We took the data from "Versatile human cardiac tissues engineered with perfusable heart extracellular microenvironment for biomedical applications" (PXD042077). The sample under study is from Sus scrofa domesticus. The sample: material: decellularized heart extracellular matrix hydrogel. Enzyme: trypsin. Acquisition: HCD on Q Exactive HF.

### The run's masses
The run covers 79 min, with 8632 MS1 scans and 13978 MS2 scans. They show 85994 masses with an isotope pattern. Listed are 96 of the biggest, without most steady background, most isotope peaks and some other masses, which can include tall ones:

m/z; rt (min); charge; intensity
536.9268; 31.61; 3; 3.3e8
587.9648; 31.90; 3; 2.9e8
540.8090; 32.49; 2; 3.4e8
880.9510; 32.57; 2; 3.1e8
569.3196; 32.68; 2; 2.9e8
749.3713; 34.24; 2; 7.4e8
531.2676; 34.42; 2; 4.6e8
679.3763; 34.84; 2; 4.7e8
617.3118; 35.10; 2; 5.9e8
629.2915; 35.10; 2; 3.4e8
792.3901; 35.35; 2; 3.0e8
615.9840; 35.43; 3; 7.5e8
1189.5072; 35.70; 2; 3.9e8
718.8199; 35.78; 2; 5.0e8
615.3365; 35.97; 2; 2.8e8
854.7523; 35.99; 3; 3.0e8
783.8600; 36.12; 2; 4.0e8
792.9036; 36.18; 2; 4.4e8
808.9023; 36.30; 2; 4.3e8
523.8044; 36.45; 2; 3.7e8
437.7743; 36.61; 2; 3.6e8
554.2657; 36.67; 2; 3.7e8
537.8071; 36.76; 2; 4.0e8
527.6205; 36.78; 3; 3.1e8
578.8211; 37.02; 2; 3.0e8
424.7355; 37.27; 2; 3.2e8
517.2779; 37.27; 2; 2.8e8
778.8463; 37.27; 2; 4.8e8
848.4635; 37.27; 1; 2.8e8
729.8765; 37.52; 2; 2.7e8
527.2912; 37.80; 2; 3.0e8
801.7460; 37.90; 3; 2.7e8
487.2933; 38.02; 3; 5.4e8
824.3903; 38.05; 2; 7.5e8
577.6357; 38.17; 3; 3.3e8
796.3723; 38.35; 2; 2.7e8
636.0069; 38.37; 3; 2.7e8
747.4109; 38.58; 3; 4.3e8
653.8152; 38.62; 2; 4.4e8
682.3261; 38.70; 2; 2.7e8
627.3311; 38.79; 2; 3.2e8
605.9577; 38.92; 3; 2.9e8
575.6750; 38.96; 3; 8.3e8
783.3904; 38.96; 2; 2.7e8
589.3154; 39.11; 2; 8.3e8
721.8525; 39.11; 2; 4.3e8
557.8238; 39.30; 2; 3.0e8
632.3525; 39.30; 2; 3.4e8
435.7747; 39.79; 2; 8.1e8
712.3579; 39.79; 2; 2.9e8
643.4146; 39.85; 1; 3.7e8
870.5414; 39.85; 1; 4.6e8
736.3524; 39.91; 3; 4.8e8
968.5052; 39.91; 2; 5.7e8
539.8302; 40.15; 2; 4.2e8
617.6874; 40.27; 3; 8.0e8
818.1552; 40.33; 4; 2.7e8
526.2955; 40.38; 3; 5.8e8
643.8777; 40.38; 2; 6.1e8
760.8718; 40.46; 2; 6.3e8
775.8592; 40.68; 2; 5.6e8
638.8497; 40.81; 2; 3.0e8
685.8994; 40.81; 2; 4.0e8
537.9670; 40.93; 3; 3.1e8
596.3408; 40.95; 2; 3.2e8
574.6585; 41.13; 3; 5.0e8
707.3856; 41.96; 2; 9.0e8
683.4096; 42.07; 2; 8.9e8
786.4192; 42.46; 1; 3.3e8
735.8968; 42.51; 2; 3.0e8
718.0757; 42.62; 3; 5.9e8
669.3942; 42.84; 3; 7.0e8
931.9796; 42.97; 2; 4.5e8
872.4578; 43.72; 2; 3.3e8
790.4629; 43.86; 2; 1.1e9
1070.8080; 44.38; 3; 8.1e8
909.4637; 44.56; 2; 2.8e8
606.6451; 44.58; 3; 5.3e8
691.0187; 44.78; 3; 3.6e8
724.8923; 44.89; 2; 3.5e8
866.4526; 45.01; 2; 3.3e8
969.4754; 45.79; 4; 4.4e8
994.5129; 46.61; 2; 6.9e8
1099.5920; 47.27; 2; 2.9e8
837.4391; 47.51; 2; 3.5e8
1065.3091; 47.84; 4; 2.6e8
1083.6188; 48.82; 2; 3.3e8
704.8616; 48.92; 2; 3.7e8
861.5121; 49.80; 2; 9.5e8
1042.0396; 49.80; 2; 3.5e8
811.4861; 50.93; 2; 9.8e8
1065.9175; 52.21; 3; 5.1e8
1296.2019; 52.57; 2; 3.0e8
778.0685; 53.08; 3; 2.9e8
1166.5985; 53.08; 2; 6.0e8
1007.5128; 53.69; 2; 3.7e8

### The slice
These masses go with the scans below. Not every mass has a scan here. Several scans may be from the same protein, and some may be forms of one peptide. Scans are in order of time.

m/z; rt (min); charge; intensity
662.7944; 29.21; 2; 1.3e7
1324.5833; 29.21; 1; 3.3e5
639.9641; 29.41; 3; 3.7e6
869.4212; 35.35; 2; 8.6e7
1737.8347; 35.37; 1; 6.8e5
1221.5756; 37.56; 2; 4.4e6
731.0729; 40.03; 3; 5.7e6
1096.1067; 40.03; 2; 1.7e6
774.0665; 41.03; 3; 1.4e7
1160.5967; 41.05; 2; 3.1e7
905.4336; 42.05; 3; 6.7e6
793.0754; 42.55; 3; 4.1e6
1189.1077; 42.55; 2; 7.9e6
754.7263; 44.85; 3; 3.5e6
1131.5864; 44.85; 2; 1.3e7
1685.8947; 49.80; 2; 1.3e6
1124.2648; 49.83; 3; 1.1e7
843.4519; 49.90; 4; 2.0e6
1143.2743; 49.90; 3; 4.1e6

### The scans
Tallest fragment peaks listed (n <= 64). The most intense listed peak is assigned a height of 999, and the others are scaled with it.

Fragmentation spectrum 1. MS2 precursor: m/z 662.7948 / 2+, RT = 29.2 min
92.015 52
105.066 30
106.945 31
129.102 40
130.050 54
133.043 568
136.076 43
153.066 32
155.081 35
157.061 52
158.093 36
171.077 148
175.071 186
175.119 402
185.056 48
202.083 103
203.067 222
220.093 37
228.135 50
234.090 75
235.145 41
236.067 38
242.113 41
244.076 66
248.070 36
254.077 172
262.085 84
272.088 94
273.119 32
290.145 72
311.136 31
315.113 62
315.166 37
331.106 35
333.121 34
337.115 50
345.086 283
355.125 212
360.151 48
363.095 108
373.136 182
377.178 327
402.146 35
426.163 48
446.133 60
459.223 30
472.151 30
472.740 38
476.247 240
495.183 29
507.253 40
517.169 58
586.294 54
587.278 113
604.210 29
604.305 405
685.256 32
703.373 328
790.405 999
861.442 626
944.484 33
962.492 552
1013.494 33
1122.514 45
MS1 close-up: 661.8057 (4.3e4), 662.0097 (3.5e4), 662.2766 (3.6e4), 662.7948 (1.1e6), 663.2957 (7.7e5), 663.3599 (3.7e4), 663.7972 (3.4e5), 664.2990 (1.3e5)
Peaks accounted for:
ion	m/z
y1 +R	175.119
y2 +D	290.145
y3 +S	377.178
y4 +V	476.247
y5 +Q	604.305
y6 +V	703.373
y7 +S	790.405
y8 +A	861.442
y9 +T	962.492
y10 +C(cam)	1122.514
b2 +DS	203.067
b3 +C(cam)	363.095
y1-NH3	158.093
y2-NH3	273.119
y3-NH3	360.151
y4-NH3	459.223
y5-H2O	586.294
y5-NH3	587.278
y9-H2O	944.484
y9-H2O++	472.740
b2-H2O	185.056
b3-H2O	345.086
b4-H2O	446.133
b5-H2O	517.169
a2	175.071
VQ internal	228.135
C(cam)T-CO internal	234.090
C(cam)T-H2O internal	244.076
SC(cam) internal	248.070
C(cam)T internal	262.085
C(cam)TA-H2O internal	315.113
SVQ internal	315.166
C(cam)TA internal	333.121
immonium C(cam)	133.043
Candidates: {"DSC(cam)TASVQVSDR": "99%"}

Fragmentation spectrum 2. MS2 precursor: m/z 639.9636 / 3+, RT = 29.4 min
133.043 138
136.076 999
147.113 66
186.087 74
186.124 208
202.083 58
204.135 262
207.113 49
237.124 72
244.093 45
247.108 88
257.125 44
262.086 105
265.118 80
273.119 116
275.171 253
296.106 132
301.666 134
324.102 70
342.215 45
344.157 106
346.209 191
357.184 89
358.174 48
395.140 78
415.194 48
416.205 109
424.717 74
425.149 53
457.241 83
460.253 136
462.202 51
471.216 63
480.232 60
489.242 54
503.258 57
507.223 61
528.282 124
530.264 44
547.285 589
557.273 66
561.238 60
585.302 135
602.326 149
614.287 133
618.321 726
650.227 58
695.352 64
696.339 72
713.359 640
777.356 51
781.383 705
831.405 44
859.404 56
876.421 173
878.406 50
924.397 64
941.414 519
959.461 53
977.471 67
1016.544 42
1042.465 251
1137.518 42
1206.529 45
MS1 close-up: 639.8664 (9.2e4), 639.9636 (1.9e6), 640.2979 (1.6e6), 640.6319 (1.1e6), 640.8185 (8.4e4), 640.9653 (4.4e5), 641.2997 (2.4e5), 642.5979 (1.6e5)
Peaks accounted for:
ion	m/z
y1 +K	147.113
y2 +G	204.135
y3 +A	275.171
y4 +A	346.209
y5 +N	460.253
y6 +S	547.285
y7 +A	618.321
y8 +Y	781.383
y9 +C(cam)	941.414
y9++	471.216
y10 +T	1042.465
b4	342.215
b5 +D	457.241
b6 +A	528.282
b7 +G	585.302
b8 +Q	713.359
b8++	357.184
b9 +Y	876.421
b10 +T	977.471
b10++	489.242
y2-H2O	186.124
y6-NH3	530.264
y9-NH3	924.397
y9-H2O++	462.202
b8-H2O	695.352
b8-NH3	696.339
b9-NH3	859.404
b10-H2O	959.461
b10-H2O++	480.232
GQ internal	186.087
SN internal	202.083
YT-CO internal	237.124
GDA internal	244.093
YT-H2O internal	247.108
AGQ internal	257.125
TC(cam) internal	262.086
YT internal	265.118
ASN internal	273.119
C(cam)Y-CO internal	296.106
C(cam)Y internal	324.102
ASNA internal	344.157
GKGD internal	358.174
C(cam)YA internal	395.140
YTC(cam) internal	425.149
immonium C(cam)	133.043
immonium Y	136.076
Candidates: {"VGKGDAGQYTC(cam)YASNAAGK": "99%"}

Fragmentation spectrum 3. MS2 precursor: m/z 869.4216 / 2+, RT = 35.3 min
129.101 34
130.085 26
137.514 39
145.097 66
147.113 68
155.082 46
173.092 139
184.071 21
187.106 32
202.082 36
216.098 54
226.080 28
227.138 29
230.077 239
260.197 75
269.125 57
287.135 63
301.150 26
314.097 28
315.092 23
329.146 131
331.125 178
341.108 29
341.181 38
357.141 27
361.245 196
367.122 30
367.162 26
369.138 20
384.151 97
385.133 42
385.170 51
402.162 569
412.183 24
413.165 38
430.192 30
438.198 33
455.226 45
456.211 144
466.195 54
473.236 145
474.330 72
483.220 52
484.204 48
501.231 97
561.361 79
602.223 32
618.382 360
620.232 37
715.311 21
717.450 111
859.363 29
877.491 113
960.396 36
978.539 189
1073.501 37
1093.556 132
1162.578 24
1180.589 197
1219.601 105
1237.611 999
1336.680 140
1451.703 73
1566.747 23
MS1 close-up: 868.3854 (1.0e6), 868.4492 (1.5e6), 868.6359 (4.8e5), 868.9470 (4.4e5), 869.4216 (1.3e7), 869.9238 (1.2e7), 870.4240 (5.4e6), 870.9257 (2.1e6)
Peaks accounted for:
ion	m/z
y1 +K	147.113
y2 +L	260.197
y3 +T	361.245
y4 +I	474.330
y5 +S	561.361
y6 +G	618.382
y7 +V	717.450
y9 +TC(cam)	978.539
y10 +D	1093.556
y11 +S	1180.589
y12 +G	1237.611
y13 +V	1336.680
y14 +D	1451.703
b2 +AT	173.092
b3 +N	287.135
b4 +D	402.162
b5 +V	501.231
y1-H2O	129.101
y1-NH3	130.085
y11-H2O	1162.578
y12-H2O	1219.601
b2-H2O	155.082
b3-H2O	269.125
b4-H2O	384.151
b4-NH3	385.133
b5-H2O	483.220
b5-NH3	484.204
a2	145.097
a5	473.236
ND-CO internal	202.082
TN internal	216.098
ND internal	230.077
NDV internal	329.146
TND internal	331.125
TNDV internal	430.192
Candidates: {"ATNDVGSDTC(cam)VGSITLK": "99%"}

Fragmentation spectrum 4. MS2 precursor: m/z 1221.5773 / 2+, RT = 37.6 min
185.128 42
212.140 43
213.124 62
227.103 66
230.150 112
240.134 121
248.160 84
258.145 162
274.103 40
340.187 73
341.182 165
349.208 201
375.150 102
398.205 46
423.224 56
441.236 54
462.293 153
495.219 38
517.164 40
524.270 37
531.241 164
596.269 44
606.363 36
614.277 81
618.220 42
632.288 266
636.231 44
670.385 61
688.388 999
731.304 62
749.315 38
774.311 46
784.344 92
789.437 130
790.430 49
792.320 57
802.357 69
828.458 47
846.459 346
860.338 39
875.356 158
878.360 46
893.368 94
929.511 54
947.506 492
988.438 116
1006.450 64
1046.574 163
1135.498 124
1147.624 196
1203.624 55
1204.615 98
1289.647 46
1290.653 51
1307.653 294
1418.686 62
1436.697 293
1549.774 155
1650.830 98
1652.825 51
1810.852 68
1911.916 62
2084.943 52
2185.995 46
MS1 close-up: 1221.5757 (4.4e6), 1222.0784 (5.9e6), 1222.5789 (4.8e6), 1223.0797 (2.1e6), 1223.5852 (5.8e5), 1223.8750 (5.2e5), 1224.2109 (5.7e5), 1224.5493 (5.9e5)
Peaks accounted for:
ion	m/z
y2 +TK	248.160
y3 +T	349.208
y4 +L	462.293
y6 +PE	688.388
y7 +T	789.437
y8 +G	846.459
y9 +T	947.506
y10 +V	1046.574
y11 +T	1147.624
y12 +C(cam)	1307.653
y13 +E	1436.697
y14 +L	1549.774
y15 +T	1650.830
y16 +C(cam)	1810.852
y17 +T	1911.916
b2 +(cam)-VT	258.145
b5 +TGD	531.241
b6 +T	632.288
b7 +C(cam)	792.320
b8 +T	893.368
b9 +L	1006.450
b10 +E	1135.498
y12-H2O	1289.647
y13-H2O	1418.686
b2-H2O	240.134
b3-H2O	341.182
b4-H2O	398.205
b6-H2O	614.277
b7-H2O	774.311
b8-H2O	875.356
b9-H2O	988.438
a2	230.150
PE internal	227.103
TGD internal	274.103
PEL internal	340.187
TTGD internal	375.150
TPEL internal	441.236
y12-H2O iso1	1290.653
Candidates: {"(cam)-VTTGDTC(cam)TLEC(cam)TVTGTPELTTK": "75%", "something else": "25%"}

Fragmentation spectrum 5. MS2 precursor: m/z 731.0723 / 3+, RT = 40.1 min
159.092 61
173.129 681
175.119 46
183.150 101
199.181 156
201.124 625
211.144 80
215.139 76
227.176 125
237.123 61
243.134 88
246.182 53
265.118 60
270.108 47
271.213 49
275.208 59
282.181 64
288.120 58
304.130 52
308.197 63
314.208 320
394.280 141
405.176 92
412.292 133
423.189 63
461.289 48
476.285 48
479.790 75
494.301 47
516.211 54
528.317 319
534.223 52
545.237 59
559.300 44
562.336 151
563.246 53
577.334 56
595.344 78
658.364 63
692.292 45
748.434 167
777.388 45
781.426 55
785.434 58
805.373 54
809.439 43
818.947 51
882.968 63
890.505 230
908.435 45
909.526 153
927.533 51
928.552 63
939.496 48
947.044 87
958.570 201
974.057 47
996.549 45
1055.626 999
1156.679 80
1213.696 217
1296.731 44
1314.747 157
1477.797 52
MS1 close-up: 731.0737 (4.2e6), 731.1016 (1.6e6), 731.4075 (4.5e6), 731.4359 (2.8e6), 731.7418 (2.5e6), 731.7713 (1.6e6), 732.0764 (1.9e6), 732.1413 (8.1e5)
Peaks accounted for:
ion	m/z
y2 +KK	275.208
y3 +W	461.289
y4 +T	562.336
y6 +SV	748.434
y8 +PI	958.570
y8++	479.790
y9 +P	1055.626
y9++	528.317
y10 +T	1156.679
y11 +G	1213.696
y12 +T	1314.747
y13 +Y	1477.797
y16++ +EGT	882.968
y17++ +L	939.496
b2 +SL	201.124
b3 +I	314.208
y12-H2O	1296.731
y14-NH3++	781.426
y15-H2O++	809.439
b6-H2O	595.344
a2	173.129
PI-CO internal	183.150
LI-CO internal	199.181
PI internal	211.144
LE-CO internal	215.139
LI internal	227.176
TY-CO internal	237.123
LE internal	243.134
TY internal	265.118
EGT-H2O internal	270.108
EGT internal	288.120
PPI internal	308.197
GTYT internal	423.189
PPISV internal	494.301
immonium W	159.092
Candidates: {"SLILEGTYTGTPPISVTWKK": "99%"}

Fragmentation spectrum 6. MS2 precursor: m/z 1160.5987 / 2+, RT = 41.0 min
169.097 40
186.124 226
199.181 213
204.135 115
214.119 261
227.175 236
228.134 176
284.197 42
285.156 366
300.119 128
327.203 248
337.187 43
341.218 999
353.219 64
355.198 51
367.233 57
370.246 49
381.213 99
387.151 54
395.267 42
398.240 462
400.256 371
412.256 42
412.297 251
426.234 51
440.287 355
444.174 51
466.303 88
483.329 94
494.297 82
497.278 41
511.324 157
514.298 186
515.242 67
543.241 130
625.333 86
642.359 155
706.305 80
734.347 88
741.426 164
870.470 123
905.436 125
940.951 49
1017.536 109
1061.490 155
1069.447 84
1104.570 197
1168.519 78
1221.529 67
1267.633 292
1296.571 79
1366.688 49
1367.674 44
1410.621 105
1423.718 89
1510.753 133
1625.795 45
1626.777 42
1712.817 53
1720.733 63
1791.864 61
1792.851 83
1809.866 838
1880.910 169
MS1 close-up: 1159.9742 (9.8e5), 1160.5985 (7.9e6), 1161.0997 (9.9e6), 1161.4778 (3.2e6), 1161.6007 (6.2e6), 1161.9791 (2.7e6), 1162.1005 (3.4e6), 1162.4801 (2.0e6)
Peaks accounted for:
ion	m/z
y2 +GK	204.135
y4 +PV	400.256
y5 +N	514.298
y6 +Q	642.359
y7 +V	741.426
y8 +E	870.470
y9 +F	1017.536
y10 +S	1104.570
y11 +Y	1267.633
y13 +GV	1423.718
y14 +S	1510.753
y15 +D	1625.795
y16 +S	1712.817
y17 +P	1809.866
y17++	905.436
y18 +A	1880.910
y18++	940.951
b2 +II	227.175
b3 +N	341.218
b4 +V	440.287
b5 +A	511.324
y2-H2O	186.124
y6-NH3	625.333
y17-H2O	1791.864
y17-NH3	1792.851
b5-NH3	494.297
a2	199.181
a5	483.329
AP internal	169.097
NV internal	214.119
IN internal	228.134
NVA internal	285.156
PSD internal	300.119
INV internal	327.203
VAPS internal	355.198
PSDS internal	387.151
INVA internal	398.240
PSDSG internal	444.174
PSDSGV internal	543.241
Candidates: {"IINVAPSDSGVYSFEVQNPVGK": "99%"}
Probably mixed in: GEGWGDPC(cam)ELC(cam)PTEPDEAFR/2 at m/z 1161.48, with y6 734.347, y9 1061.490, y10 1221.529, y14 1720.733

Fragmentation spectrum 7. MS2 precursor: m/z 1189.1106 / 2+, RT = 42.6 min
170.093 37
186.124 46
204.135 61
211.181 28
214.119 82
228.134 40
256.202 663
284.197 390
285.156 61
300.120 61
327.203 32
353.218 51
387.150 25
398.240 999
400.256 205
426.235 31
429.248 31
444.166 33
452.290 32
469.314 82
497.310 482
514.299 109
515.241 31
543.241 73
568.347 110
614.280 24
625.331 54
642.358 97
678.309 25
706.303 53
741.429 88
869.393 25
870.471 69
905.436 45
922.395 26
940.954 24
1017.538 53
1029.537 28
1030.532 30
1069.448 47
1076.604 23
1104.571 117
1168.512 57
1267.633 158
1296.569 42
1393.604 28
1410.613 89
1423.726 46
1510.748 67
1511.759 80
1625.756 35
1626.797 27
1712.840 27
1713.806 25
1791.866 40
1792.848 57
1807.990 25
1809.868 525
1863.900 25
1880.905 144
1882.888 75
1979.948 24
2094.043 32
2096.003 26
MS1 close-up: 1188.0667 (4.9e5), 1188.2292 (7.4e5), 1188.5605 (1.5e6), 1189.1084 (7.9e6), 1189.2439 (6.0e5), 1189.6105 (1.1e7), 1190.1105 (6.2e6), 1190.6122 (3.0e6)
Relative to scan 6, this peptide measures about 57.02 Da heavier. Shared peaks include that scan's y10, y11, y13, y14, y17, y17++, y18 and y18++. Shifted by that mass: that scan's b2 to 284.197, b3 to 398.240, b4 to 497.310, b5 to 568.347.
Peaks accounted for:
ion	m/z
y2 +GK	204.135
y4 +PV	400.256
y5 +N	514.299
y6 +Q	642.358
y7 +V	741.429
y8 +E	870.471
y9 +F	1017.538
y10 +S	1104.571
y11 +Y	1267.633
y13 +GV	1423.726
y14 +S	1510.748
y17 +PSD	1809.868
y17++	905.436
y18 +A	1880.905
y18++	940.954
b2 +(cam)-II	284.197
b3 +N	398.240
b4 +V	497.310
b5 +A	568.347
b17	1863.900
y2-H2O	186.124
y6-NH3	625.331
y17-H2O	1791.866
y17-NH3	1792.848
a2	256.202
a4	469.314
NV internal	214.119
IN internal	228.134
NVA internal	285.156
PSD internal	300.120
INV internal	327.203
PSDS internal	387.150
PSDSGV internal	543.241
y14 iso1	1511.759
Candidates: {"(cam)-IINVAPSDSGVYSFEVQNPVGK": "75%", "something else": "25%"}

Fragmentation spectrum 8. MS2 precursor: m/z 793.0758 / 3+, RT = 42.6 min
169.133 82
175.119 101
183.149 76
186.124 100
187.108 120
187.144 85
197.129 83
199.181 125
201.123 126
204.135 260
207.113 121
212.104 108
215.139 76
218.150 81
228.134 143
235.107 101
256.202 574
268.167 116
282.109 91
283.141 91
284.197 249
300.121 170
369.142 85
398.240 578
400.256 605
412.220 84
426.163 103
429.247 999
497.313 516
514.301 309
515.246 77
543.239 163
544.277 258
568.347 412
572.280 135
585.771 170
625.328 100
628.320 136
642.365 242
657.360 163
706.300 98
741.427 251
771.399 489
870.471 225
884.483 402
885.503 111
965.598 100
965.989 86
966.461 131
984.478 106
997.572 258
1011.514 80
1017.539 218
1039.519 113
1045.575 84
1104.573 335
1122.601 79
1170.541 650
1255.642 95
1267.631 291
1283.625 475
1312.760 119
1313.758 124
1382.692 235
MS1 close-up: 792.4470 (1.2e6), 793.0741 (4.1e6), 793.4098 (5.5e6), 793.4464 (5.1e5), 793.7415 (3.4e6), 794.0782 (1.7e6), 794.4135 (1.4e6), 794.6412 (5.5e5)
Relative to scan 6, the neutral mass is about 57.02 Da heavier. Recurring here: scan 6's y4, y5, y6, y7, y8, y9, y10 and y11. Shifted by that mass: that scan's b2 to 284.197, b3 to 398.240, b4 to 497.313, b5 to 568.347.
Peaks accounted for:
ion	m/z
y2 +GK	204.135
y4 +PV	400.256
y5 +N	514.301
y6 +Q	642.365
y7 +V	741.427
y8 +E	870.471
y9 +F	1017.539
y10 +S	1104.573
y11 +Y	1267.631
b2 +(cam)-II	284.197
b3 +N	398.240
b4 +V	497.313
b5 +A	568.347
b10	1011.514
y2-H2O	186.124
y2-NH3	187.108
y6-NH3	625.328
y10-NH3++	544.277
b12-H2O	1255.642
a2	256.202
PV-CO internal	169.133
PV internal	197.129
SF-CO internal	207.113
NP internal	212.104
IN internal	228.134
SF internal	235.107
VAP internal	268.167
PSD-H2O internal	282.109
PSD internal	300.121
PSDSGV internal	543.239
Candidates: {"(cam)-IINVAPSDSGVYSFEVQNPVGK": "75%", "something else": "25%"}

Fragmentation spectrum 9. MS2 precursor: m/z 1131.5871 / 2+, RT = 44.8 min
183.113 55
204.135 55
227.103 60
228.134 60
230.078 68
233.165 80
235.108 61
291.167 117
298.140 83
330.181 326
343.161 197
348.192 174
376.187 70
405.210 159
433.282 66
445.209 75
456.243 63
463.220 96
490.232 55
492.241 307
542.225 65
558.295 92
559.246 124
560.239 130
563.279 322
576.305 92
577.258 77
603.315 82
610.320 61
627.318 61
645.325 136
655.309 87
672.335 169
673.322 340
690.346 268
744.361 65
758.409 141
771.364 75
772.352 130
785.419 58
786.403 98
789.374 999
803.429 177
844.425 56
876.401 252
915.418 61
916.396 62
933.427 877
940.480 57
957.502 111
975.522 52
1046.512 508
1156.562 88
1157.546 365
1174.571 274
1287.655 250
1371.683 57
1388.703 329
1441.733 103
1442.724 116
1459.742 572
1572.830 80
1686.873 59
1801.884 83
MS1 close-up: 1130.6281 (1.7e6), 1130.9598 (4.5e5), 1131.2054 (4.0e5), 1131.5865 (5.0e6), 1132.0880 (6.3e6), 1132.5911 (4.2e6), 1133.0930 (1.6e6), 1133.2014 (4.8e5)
Peaks accounted for:
ion	m/z
y2 +GK	204.135
y3 +S	291.167
y4 +N	405.210
y5 +S	492.241
y6 +A	563.279
y8 +PE	789.374
y9 +S	876.401
y10 +G	933.427
y11 +L	1046.512
y12 +Q	1174.571
y13 +L	1287.655
y14 +T	1388.703
y15 +A	1459.742
y16 +I	1572.830
y17 +N	1686.873
y18 +D	1801.884
b3 +ISF	348.192
b5 +ID	576.305
b6 +N	690.346
b7 +I	803.429
b9 +AT	975.522
y8-H2O	771.364
y8-NH3	772.352
y10-H2O	915.418
y10-NH3	916.396
y12-H2O	1156.562
y12-NH3	1157.546
y14-NH3	1371.683
y15-H2O	1441.733
y15-NH3	1442.724
b2-H2O	183.113
b3-H2O	330.181
b5-H2O	558.295
b6-H2O	672.335
b6-NH3	673.322
b7-H2O	785.419
b7-NH3	786.403
b9-H2O	957.502
PE internal	227.103
NI internal	228.134
DN internal	230.078
SF internal	235.108
PEA internal	298.140
IDN internal	343.161
FID internal	376.187
IDNI internal	456.243
SFID internal	463.220
FIDN internal	490.232
Candidates: {"ISFIDNIATLQLGSPEASNSGK": "99%"}

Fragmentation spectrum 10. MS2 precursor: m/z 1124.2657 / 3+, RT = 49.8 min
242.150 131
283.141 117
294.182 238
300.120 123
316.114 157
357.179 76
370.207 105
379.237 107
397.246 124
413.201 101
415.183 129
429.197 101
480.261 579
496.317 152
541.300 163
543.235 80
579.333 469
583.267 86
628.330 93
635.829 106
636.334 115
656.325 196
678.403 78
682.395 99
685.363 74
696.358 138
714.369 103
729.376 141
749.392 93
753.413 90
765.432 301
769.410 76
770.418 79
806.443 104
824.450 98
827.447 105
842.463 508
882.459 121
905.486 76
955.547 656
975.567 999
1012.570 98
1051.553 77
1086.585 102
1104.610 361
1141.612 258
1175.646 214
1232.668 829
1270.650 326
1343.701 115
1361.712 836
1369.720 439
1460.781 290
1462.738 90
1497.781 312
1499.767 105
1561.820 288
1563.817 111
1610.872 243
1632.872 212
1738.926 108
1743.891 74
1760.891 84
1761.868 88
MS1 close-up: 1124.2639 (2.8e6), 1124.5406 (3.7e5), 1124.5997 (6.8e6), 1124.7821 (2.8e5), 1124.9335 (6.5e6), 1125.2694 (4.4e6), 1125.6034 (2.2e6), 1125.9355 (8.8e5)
Peaks accounted for:
ion	m/z
y2 +FK	294.182
y3 +W	480.261
y4 +V	579.333
y5 +V	678.403
y6 +S	765.432
y8 +PI	975.567
y9 +E	1104.610
y10 +A	1175.646
y11 +G	1232.668
y12 +E	1361.712
y13 +V	1460.781
y14 +T	1561.820
y15 +A	1632.872
b5	541.300
b6 +S	628.330
b7 +T	729.376
b8 +I	842.463
b9 +I	955.547
b10 +G	1012.570
b11 +E	1141.612
b12 +E	1270.650
b12++	635.829
b13 +V	1369.720
b13++	685.363
b14 +Q	1497.781
b14++	749.392
b15 +L	1610.872
b16 +Q	1738.926
b17++ +A	905.486
y12-H2O	1343.701
y16-NH3	1743.891
b8-H2O	824.450
QL internal	242.150
PSD internal	300.120
GEE internal	316.114
EVQ internal	357.179
QLQ internal	370.207
PISV internal	397.246
PSDI internal	413.201
GEEV internal	415.183
IGEE internal	429.197
PISVV internal	496.317
PISVVW internal	682.395
b12++ iso1	636.334
Candidates: {"KPSDISTIIGEEVQLQATVEGAEPISVVWFK": "99%"}

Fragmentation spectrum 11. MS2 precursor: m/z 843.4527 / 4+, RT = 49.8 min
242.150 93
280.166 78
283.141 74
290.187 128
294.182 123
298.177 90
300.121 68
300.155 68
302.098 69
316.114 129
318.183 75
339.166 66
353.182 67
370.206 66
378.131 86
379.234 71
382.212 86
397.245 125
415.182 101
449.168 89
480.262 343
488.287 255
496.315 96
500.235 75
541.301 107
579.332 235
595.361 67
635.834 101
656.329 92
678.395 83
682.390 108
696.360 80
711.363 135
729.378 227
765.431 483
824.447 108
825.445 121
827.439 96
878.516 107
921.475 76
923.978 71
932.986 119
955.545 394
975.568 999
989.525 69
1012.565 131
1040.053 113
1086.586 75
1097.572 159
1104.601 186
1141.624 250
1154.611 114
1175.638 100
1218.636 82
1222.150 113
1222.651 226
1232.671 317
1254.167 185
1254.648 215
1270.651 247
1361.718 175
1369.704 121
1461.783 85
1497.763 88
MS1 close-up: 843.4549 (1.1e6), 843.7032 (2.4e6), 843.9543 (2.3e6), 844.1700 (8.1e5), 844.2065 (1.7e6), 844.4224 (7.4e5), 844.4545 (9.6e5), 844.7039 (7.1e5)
The same neutral mass as scan 10, in a different charge state and at about the same time. Shared peaks include that scan's y4, y5, y6, y8, y9, y10, y11 and y12.
Peaks accounted for:
ion	m/z
y2 +FK	294.182
y3 +W	480.262
y4 +V	579.332
y5 +V	678.395
y6 +S	765.431
y7 +I	878.516
y8 +P	975.568
y8++	488.287
y9 +E	1104.601
y10 +A	1175.638
y11 +G	1232.671
y12 +E	1361.718
b5	541.301
b7 +ST	729.378
b9 +II	955.545
b10 +G	1012.565
b11 +E	1141.624
b12 +E	1270.651
b12++	635.834
b13 +V	1369.704
b14 +Q	1497.763
y9-H2O	1086.586
b7-H2O	711.363
b8-H2O	824.447
b8-NH3	825.445
QL internal	242.150
PIS-H2O internal	280.166
PIS internal	298.177
PSD internal	300.121
IGE internal	300.155
GEE internal	316.114
QLQ internal	370.206
PISV internal	397.245
GEEV internal	415.182
PISVV internal	496.315
PSDIS internal	500.235
PISVVW internal	682.390
Candidates: {"KPSDISTIIGEEVQLQATVEGAEPISVVWFK": "99%"}

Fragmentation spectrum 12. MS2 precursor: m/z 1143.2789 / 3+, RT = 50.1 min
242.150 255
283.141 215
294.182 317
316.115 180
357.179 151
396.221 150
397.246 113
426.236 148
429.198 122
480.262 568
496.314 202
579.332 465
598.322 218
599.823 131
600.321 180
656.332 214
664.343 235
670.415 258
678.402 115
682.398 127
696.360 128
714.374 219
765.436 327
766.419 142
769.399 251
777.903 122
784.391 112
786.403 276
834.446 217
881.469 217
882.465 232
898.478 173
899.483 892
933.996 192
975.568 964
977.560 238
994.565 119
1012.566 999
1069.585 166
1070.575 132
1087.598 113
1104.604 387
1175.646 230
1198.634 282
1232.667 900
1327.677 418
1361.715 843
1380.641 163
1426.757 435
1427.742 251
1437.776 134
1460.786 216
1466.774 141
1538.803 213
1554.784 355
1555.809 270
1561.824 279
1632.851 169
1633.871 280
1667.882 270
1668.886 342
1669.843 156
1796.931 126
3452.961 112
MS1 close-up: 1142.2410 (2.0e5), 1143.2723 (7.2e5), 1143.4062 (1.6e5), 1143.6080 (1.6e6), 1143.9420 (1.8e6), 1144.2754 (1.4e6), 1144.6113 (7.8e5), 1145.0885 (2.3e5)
Peaks accounted for:
ion	m/z
y2 +FK	294.182
y3 +W	480.262
y4 +V	579.332
y5 +V	678.402
y6 +S	765.436
y8 +PI	975.568
y9 +E	1104.604
y10 +A	1175.646
y11 +G	1232.667
y12 +E	1361.715
y13 +V	1460.786
y14 +T	1561.824
y15 +A	1632.851
b5	598.322
b7 +ST	786.403
b8 +I	899.483
b9 +I	1012.566
b10 +G	1069.585
b11 +E	1198.634
b11++	599.823
b12 +E	1327.677
b12++	664.343
b13 +V	1426.757
b14 +Q	1554.784
b14++	777.903
b15 +L	1667.882
b15++	834.446
b16++ +Q	898.478
b17++ +A	933.996
y9-NH3	1087.598
b8-H2O	881.469
b8-NH3	882.465
b9-H2O	994.565
b14-NH3++	769.399
QL internal	242.150
GEE internal	316.115
EVQ internal	357.179
PISV internal	397.246
IGEE internal	429.198
PISVV internal	496.314
PISVVW internal	682.398
b11++ iso1	600.321
b15 iso1	1668.886
Candidates: {"(cam)-KPSDISTIIGEEVQLQATVEGAEPISVVWFK": "40%", "K(cam)PSDISTIIGEEVQLQATVEGAEPISVVWFK": "10%", "KPSD(cam)ISTIIGEEVQLQATVEGAEPISVVWFK": "5%", "something else": "45%"}

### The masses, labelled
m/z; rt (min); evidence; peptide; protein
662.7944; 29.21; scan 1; DSC(cam)TASVQVSDR; Titin (A0A480SN35)
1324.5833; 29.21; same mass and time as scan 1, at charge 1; DSC(cam)TASVQVSDR; Titin (A0A480SN35)
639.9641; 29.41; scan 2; VGKGDAGQYTC(cam)YASNAAGK; Titin (A0A480SN35)
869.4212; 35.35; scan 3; ATNDVGSDTC(cam)VGSITLK; Titin (A0A480SN35)
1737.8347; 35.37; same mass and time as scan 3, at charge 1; ATNDVGSDTC(cam)VGSITLK; Titin (A0A480SN35)
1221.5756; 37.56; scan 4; (cam)-VTTGDTC(cam)TLEC(cam)TVTGTPELTTK (uncertain); Titin (A0A480SN35), if the peptide is right
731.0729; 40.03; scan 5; SLILEGTYTGTPPISVTWKK; Titin (A0A480SN35)
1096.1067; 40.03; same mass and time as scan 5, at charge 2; SLILEGTYTGTPPISVTWKK; Titin (A0A480SN35)
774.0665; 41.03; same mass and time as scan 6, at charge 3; IINVAPSDSGVYSFEVQNPVGK; Titin (A0A480SN35)
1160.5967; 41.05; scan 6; IINVAPSDSGVYSFEVQNPVGK; Titin (A0A480SN35)
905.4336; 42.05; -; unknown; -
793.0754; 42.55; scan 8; (cam)-IINVAPSDSGVYSFEVQNPVGK (uncertain); Titin (A0A480SN35), if the peptide is right
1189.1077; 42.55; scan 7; (cam)-IINVAPSDSGVYSFEVQNPVGK (uncertain); Titin (A0A480SN35), if the peptide is right
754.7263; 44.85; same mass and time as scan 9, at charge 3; ISFIDNIATLQLGSPEASNSGK; Titin (A0A480SN35)
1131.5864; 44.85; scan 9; ISFIDNIATLQLGSPEASNSGK; Titin (A0A480SN35)
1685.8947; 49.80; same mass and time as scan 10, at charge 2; KPSDISTIIGEEVQLQATVEGAEPISVVWFK; Titin (A0A480SN35)
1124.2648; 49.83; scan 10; KPSDISTIIGEEVQLQATVEGAEPISVVWFK; Titin (A0A480SN35)
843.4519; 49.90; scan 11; KPSDISTIIGEEVQLQATVEGAEPISVVWFK; Titin (A0A480SN35)
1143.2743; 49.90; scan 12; (cam)-KPSDISTIIGEEVQLQATVEGAEPISVVWFK (only a guess); Titin (A0A480SN35), if the peptide is right

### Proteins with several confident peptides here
- Scans 1, 2, 3, 5, 6, 9, 10 and 11: 7 peptides of Titin (A0A480SN35). These scans cover residues 2067-2088, 2741-2759, 2940-2956, 2964-2994, 3112-3145 and 3351-3370 of its 28113 residues. Scans 4, 7, 8 and 12 may belong here too.